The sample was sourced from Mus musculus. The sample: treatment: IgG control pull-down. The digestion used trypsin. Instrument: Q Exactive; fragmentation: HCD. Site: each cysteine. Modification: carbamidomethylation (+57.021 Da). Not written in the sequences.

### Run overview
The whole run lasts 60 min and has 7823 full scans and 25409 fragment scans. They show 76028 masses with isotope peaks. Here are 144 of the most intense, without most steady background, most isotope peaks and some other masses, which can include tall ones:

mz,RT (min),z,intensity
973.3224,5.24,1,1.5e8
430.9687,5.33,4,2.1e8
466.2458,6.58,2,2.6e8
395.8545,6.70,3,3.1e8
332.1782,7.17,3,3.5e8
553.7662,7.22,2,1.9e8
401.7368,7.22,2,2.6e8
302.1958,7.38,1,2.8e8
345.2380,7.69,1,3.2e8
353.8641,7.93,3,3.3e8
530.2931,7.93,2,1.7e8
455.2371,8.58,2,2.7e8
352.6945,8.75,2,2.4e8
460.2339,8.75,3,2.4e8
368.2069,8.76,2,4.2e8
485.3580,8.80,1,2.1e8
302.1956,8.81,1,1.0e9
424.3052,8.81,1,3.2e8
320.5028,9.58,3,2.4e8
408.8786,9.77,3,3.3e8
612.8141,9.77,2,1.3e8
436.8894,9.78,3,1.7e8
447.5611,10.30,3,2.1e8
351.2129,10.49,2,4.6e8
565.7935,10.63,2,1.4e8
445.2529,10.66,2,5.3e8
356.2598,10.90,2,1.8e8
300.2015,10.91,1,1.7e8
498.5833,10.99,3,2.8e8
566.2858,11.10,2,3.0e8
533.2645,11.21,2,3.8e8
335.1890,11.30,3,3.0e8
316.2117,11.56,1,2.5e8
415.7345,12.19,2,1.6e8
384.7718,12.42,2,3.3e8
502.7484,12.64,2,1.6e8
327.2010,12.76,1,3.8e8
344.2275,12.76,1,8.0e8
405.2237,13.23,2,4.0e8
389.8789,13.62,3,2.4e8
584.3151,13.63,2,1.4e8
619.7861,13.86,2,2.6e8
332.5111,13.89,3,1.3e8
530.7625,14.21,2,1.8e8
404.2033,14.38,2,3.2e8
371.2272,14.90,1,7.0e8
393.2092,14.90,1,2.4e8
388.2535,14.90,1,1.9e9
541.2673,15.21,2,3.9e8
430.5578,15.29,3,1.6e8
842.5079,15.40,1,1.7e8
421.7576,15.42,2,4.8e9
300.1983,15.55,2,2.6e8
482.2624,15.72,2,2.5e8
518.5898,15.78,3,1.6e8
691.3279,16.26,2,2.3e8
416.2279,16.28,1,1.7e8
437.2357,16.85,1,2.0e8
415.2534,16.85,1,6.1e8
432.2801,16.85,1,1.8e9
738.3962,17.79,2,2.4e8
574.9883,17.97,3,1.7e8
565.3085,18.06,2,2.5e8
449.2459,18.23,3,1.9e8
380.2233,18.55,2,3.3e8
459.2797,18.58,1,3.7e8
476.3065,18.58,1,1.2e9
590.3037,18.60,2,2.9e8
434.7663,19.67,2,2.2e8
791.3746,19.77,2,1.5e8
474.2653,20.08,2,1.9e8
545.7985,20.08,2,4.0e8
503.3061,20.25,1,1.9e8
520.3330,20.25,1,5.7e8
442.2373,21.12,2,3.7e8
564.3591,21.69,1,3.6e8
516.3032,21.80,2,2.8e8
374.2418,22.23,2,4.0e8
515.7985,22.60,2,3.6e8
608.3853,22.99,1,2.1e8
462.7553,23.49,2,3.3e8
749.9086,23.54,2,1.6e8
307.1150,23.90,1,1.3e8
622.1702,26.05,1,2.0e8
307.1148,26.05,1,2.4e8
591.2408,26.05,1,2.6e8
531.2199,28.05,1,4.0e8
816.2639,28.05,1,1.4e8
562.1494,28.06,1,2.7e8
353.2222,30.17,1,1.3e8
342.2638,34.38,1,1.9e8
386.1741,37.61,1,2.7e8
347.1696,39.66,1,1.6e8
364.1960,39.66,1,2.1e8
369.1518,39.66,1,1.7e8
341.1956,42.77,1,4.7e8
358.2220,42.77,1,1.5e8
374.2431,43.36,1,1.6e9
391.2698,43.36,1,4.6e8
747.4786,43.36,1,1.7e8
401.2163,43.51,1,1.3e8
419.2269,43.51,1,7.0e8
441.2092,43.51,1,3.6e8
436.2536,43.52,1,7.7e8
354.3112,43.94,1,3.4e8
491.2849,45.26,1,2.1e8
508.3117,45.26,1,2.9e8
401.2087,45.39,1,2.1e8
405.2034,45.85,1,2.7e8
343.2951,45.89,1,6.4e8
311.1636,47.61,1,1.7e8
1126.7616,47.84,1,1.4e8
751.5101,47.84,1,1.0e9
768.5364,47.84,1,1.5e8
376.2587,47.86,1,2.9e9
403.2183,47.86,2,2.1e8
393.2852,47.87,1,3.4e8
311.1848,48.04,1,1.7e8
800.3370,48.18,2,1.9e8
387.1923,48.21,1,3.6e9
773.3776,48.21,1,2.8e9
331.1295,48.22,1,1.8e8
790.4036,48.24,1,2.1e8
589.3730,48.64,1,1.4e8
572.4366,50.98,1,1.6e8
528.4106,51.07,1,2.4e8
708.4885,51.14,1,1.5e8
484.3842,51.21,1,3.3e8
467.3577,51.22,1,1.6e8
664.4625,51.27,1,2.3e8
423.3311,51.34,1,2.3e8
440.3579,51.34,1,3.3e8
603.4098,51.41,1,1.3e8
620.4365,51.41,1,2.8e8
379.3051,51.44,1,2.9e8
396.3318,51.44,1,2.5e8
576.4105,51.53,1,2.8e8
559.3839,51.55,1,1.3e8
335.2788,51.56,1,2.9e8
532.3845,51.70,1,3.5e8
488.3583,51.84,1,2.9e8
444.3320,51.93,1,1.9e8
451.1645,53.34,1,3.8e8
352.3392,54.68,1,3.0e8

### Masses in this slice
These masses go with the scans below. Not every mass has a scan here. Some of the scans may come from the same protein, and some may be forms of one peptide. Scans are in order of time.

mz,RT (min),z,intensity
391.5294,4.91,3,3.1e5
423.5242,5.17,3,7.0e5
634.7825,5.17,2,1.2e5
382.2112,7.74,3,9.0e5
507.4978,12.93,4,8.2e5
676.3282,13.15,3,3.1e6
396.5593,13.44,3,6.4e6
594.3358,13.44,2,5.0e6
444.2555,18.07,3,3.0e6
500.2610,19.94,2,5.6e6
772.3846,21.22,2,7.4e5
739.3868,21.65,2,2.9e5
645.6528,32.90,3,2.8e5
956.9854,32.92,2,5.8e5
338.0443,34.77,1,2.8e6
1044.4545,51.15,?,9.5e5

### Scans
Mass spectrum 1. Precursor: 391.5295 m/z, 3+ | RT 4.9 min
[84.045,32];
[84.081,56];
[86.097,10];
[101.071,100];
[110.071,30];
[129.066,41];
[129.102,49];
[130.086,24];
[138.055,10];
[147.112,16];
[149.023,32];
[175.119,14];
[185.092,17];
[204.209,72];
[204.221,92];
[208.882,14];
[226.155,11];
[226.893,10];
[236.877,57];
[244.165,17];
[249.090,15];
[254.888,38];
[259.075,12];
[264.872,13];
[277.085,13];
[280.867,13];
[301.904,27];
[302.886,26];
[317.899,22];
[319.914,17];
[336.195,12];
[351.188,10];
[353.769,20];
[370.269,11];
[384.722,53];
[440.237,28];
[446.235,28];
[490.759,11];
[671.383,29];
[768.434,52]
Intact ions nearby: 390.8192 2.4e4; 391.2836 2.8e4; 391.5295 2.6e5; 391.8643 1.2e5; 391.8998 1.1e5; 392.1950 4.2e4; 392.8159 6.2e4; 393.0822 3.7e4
Assignments: 147.112 is y1 | 446.235 is y4 | 671.383 is y6 | 336.195 is y6++ | 768.434 is y7 | 384.722 is y7++ | 129.066 is b2 | 129.102 is y1-H2O | 130.086 is y1-NH3 | 440.237 is y8-H2O++ | 101.071 is a2 | 84.045 is imm(E-H2O) | 84.081 is imm(K-NH3)
Best candidate: GAM[Oxidation]EPPKGNQK (0.99)

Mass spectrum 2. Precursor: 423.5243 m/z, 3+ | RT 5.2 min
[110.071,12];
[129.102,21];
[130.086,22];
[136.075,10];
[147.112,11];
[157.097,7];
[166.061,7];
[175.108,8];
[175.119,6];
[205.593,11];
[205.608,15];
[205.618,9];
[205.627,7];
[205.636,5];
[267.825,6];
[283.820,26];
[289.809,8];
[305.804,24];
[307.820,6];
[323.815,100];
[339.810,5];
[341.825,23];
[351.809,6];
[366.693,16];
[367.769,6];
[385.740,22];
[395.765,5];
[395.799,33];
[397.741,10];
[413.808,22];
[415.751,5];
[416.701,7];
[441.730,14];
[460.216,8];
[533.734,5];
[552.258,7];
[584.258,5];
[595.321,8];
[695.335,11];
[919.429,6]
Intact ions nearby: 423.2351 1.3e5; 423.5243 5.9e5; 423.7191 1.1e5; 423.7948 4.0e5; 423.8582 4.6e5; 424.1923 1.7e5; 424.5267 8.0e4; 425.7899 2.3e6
Assignments: 147.112 is y1 | 695.335 is y5 | 416.701 is y6++ | 919.429 is y7 | 460.216 is y7++ | 533.734 is y8++ | 584.258 is y9++ | 129.102 is y1-H2O | 130.086 is y1-NH3 | 552.258 is y9-CH4SO++ | 175.108 is a2 | 110.071 is imm(H) | 136.075 is imm(Y)
Best candidate: TTM[Oxidation]SHYQQEK (0.99)

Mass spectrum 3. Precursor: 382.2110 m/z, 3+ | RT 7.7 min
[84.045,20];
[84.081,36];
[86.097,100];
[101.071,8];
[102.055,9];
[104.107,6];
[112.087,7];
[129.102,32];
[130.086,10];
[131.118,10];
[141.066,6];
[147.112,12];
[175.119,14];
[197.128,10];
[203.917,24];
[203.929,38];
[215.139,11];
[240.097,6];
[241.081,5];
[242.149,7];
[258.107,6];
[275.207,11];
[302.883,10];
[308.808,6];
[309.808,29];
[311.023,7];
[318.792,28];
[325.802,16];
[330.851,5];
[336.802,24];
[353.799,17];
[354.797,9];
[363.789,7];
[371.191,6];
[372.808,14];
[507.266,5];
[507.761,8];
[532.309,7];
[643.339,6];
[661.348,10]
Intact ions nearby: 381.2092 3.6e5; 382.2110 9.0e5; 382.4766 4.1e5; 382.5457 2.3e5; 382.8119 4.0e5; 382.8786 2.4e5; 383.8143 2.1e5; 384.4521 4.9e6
Assignments: 147.112 is y1 | 275.207 is y2 | 532.309 is y4 | 661.348 is y5 | 242.149 is b2 | 371.191 is b3 | 129.102 is y1-H2O | 130.086 is y1-NH3 | 643.339 is y5-H2O | 507.266 is y8-H2O++ | 507.761 is y8-NH3++ | 84.045 is imm(E-H2O) | 84.081 is imm(K-NH3) | 86.097 is imm(L/I) | 101.071 is imm(Q) | 102.055 is imm(E)
Best candidate: LQELEQEKK (0.99)

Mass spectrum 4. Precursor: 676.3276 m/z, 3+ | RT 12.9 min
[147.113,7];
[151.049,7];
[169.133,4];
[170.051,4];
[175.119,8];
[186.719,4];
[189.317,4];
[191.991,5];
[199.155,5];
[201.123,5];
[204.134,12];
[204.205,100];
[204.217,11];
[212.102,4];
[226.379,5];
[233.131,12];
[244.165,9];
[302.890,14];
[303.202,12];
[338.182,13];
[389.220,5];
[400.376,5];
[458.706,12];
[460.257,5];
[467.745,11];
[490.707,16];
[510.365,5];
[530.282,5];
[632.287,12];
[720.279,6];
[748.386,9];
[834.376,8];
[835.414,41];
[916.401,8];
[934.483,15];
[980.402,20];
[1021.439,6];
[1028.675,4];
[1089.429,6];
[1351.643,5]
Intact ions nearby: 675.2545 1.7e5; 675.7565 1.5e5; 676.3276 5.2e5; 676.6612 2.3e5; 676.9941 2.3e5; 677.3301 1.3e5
Assignments: 147.113 is y1 | 204.134 is y2 | 303.202 is y3 | 748.386 is y7 | 835.414 is y8 | 934.483 is y9 | 467.745 is y9++ | 389.220 is b3 | 460.257 is b4 | 980.402 is b8 | 490.707 is b8++ | 916.401 is b8-CH4SO | 233.131 is a2
Best candidate: M[Oxidation]LKAEM[Oxidation]EDLVSSKDDVGK (0.99)

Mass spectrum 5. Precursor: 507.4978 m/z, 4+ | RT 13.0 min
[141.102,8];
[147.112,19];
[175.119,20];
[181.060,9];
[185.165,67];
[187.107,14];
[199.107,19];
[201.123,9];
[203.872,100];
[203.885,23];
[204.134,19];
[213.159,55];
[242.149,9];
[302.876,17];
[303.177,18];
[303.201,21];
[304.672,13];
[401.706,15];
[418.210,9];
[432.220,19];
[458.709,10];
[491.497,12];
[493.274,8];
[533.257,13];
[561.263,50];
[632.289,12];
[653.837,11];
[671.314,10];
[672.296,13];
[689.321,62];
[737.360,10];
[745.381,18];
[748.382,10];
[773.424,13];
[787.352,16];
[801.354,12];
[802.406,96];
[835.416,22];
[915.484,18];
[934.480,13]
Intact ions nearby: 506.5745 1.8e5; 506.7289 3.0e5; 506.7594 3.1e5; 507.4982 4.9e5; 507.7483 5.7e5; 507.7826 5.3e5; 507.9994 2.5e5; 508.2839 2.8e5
The same neutral mass as scan 4, at another charge and at about the same time. The peaks in common include that scan's y1, y2, y3, y7, y8 and y9.
Assignments: 147.112 is y1 | 204.134 is y2 | 303.201 is y3 | 533.257 is y5 | 748.382 is y7 | 835.416 is y8 | 418.210 is y8++ | 934.480 is y9 | 187.107 is y2-NH3 | 491.497 is p-CH4SO++++
Best candidate: M[Oxidation]LKAEM[Oxidation]EDLVSSKDDVGK (0.90)

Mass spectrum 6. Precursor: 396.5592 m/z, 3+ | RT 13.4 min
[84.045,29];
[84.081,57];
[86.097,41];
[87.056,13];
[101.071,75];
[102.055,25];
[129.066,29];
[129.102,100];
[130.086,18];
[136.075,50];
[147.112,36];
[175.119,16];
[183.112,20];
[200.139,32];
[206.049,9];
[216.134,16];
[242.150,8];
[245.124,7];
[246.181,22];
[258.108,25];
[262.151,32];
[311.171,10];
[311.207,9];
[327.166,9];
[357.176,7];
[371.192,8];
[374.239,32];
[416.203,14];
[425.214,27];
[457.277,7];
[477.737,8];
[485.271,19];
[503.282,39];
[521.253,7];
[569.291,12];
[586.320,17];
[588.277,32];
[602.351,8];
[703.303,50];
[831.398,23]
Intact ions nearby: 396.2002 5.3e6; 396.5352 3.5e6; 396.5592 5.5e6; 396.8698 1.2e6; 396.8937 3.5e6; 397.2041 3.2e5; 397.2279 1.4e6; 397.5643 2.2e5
Assignments: 147.112 is y1 | 246.181 is y2 | 374.239 is y4 | 503.282 is y5 | 602.351 is y6 | 216.134 is b2 | 457.277 is b4 | 586.320 is b5 | 129.102 is y1-H2O | 130.086 is y1-NH3 | 485.271 is y5-H2O | 311.207 is b3-H2O | 569.291 is b5-NH3 | 258.108 is internal EGA | 357.176 is internal QEV | 371.192 is internal LQE | 84.045 is imm(E-H2O) | 84.081 is imm(K-NH3) | 86.097 is imm(L/I) | 101.071 is imm(Q) | 102.055 is imm(E)
Best candidate: SKLQEVEGAVK (0.99)
Probable second peptide in the scan: GANLKDYYSR, charge 3, m/z 396.20; its peaks: 129.066 is b2 | 175.119 is y1 | 262.151 is y2 | 425.214 is y3 | 588.277 is y4 | 703.303 is y5 | 831.398 is y6

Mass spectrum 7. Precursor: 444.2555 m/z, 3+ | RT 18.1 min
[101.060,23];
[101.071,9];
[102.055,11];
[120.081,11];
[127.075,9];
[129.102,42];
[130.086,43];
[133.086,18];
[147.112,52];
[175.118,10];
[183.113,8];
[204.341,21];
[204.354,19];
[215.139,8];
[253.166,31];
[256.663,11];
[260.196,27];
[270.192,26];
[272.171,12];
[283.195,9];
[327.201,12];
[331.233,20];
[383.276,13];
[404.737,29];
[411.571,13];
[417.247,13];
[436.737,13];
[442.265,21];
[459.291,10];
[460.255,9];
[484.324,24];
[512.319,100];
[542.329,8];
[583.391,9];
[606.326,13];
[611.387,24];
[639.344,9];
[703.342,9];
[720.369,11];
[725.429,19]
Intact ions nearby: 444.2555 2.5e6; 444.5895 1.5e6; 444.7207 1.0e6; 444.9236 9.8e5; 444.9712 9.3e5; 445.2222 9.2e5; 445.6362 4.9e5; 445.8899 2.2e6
Assignments: 147.112 is y1 | 260.196 is y2 | 331.233 is y3 | 459.291 is y4 | 606.326 is y5 | 720.369 is y6 | 270.192 is b2 | 383.276 is b3 | 512.319 is b4 | 256.663 is b4++ | 611.387 is b5 | 725.429 is b6 | 436.737 is b7++ | 129.102 is y1-H2O | 130.086 is y1-NH3 | 442.265 is y4-NH3 | 542.329 is y5-CH4SO | 703.342 is y6-NH3 | 253.166 is b2-NH3 | 484.324 is a4 | 583.391 is a5 | 101.071 is imm(Q) | 102.055 is imm(E)
Best candidate: LRLEVNM[Oxidation]QALK (0.99)

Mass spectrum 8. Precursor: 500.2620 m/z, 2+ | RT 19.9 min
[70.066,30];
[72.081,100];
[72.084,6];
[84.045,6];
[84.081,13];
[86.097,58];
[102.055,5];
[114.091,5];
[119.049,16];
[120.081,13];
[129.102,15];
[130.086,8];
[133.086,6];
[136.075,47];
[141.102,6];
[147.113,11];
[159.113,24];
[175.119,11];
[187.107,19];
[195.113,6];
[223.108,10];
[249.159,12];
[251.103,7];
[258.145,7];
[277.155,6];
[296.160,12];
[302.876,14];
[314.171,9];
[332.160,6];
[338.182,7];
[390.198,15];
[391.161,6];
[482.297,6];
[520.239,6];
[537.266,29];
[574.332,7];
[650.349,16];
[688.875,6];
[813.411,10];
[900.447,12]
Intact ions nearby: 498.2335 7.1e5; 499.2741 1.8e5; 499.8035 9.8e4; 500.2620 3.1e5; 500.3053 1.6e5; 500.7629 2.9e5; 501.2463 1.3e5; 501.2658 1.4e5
Assignments: 147.113 is y1 | 390.198 is y3 | 537.266 is y4 | 650.349 is y5 | 813.411 is y6 | 900.447 is y7 | 187.107 is b2 | 129.102 is y1-H2O | 130.086 is y1-NH3 | 258.145 is y2-H2O | 520.239 is y4-NH3 | 332.160 is b3-H2O | 159.113 is a2 | 223.108 is internal SY-CO | 249.159 is internal YI-CO | 251.103 is internal SY | 277.155 is internal YI | 391.161 is internal FNE | 72.081 is imm(V) | 84.045 is imm(E-H2O) | 84.081 is imm(K-NH3) | 86.097 is imm(L/I) | 102.055 is imm(E) | 120.081 is imm(F) | 136.075 is imm(Y)
Best candidate: VSYIFNEK (0.99)

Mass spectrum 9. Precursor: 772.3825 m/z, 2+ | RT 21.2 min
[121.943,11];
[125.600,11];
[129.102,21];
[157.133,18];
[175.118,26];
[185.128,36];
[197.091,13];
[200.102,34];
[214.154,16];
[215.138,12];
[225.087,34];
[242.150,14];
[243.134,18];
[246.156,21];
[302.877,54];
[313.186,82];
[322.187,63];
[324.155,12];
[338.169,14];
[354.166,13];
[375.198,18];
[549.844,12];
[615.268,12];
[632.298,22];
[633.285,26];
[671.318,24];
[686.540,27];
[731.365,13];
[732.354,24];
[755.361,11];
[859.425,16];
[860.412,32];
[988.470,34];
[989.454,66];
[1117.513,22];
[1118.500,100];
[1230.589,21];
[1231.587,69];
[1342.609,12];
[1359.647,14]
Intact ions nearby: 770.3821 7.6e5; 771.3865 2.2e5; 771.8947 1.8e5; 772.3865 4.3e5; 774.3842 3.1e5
Assignments: 175.118 is y1 | 246.156 is y2 | 375.198 is y3 | 633.285 is y5 | 732.354 is y6 | 860.412 is y7 | 989.454 is y8 | 1118.500 is y9 | 1231.587 is y10 | 1359.647 is y11 | 185.128 is b2 | 313.186 is b3 | 615.268 is y5-H2O | 1342.609 is y11-NH3 | 671.318 is y11-H2O++ | 157.133 is a2 | 200.102 is internal AQ | 214.154 is internal QL-CO | 215.138 is internal LE-CO | 242.150 is internal QL | 243.134 is internal LE
Best candidate: IAQLEEQVEQ[Deamidated]EAR (0.75); else IAQLEEQ[Deamidated]VEQEAR (0.20)
The doubt is over which residue is modified.

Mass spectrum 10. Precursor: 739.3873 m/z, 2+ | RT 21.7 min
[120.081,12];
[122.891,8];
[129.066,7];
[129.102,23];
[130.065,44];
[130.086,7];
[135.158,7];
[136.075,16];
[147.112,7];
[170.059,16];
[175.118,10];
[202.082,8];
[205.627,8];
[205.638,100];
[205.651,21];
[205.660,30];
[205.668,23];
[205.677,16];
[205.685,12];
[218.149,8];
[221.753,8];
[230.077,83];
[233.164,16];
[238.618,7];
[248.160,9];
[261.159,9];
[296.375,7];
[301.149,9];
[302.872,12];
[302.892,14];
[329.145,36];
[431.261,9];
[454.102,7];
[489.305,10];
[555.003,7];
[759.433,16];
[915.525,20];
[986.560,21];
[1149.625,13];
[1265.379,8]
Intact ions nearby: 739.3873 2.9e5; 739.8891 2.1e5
Assignments: 147.112 is y1 | 218.149 is y2 | 431.261 is y4 | 759.433 is y8 | 915.525 is y10 | 986.560 is y11 | 1149.625 is y12 | 230.077 is b2 | 329.145 is b3 | 129.102 is y1-H2O | 130.086 is y1-NH3 | 202.082 is a2 | 301.149 is a3 | 136.075 is imm(Y)
Best candidate: DNVYAGVTGAVNVAK (0.99)

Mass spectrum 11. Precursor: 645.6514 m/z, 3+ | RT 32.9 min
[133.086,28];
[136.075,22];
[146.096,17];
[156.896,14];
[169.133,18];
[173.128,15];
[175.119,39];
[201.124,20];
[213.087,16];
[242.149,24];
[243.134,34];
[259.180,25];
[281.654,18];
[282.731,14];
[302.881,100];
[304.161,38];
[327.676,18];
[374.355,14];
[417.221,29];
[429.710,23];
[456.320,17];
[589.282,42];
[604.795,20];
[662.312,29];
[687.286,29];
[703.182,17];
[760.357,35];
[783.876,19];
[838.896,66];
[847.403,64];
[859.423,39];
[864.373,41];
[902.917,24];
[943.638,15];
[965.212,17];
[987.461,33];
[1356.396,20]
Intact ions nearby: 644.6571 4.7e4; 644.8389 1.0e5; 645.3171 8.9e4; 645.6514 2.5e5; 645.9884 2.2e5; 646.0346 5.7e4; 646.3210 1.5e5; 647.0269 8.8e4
Assignments: 175.119 is y1 | 417.221 is y3 | 760.357 is y6 | 859.423 is y7 | 604.795 is y10++ | 662.312 is y11++ | 847.403 is y14++ | 242.149 is b2 | 864.373 is b7 | 838.896 is y14-NH3++ | 902.917 is y15-NH3++
Best candidate: LQQELDDLVVDLDNQR and a sodium ion in place of a proton (+21.982 Da), position not fixed by the fragments (0.90)

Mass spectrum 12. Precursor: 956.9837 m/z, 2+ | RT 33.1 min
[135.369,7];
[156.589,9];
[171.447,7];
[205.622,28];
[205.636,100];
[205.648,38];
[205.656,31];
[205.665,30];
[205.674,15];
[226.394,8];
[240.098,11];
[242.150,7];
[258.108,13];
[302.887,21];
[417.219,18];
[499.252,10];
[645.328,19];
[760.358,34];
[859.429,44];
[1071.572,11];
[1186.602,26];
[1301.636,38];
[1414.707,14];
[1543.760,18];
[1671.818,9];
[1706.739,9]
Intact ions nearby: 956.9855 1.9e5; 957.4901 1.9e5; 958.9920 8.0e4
Against scan 11, this peptide measures about 21.98 Da lighter. Recurring here: scan 11's b2, y3, y6 and y7.
Assignments: 417.219 is y3 | 645.328 is y5 | 760.358 is y6 | 859.429 is y7 | 1071.572 is y9 | 1186.602 is y10 | 1301.636 is y11 | 1414.707 is y12 | 1543.760 is y13 | 1671.818 is y14 | 242.150 is b2 | 499.252 is b4 | 240.098 is internal QE-H2O | 258.108 is internal QE
Best candidate: LQQELDDLVVDLDNQR (0.99)

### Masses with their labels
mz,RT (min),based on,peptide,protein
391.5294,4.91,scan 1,GAM[Oxidation]EPPKGNQK,Myom1
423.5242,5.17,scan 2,TTM[Oxidation]SHYQQEK,Myom1
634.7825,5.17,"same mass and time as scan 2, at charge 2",TTM[Oxidation]SHYQQEK,Myom1
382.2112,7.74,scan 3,LQELEQEKK,Lmo7
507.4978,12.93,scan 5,M[Oxidation]LKAEM[Oxidation]EDLVSSKDDVGK,Myh11
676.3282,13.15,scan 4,M[Oxidation]LKAEM[Oxidation]EDLVSSKDDVGK,Myh11
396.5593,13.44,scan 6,SKLQEVEGAVK,Myh11
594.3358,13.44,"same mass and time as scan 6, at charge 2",SKLQEVEGAVK,Myh11
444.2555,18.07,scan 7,LRLEVNM[Oxidation]QALK,Myh11
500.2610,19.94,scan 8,VSYIFNEK,Myom1
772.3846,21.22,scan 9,IAQLEEQVEQ[Deamidated]EAR (site uncertain),Myh11
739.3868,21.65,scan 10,DNVYAGVTGAVNVAK,Plin4
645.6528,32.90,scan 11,LQQELDDLVVDLDNQR + a sodium ion in place of a proton (+21.982 Da) (site open),Myh11
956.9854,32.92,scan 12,LQQELDDLVVDLDNQR,Myh11
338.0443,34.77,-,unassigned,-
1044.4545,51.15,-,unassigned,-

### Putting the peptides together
- Scans 1, 2 and 8: 3 peptides of Myomesin-1 (Myom1, Q62234). These scans cover residues 24-33, 1257-1264 and 1655-1665 of its 1667 residues.
- Scans 4, 5, 6, 7, 9, 11 and 12: 5 peptides of Myosin-11 (Myh11, O08638). These scans cover residues 1425-1440, 1508-1525, 1563-1573, 1799-1809 and 1823-1835 of its 1972 residues.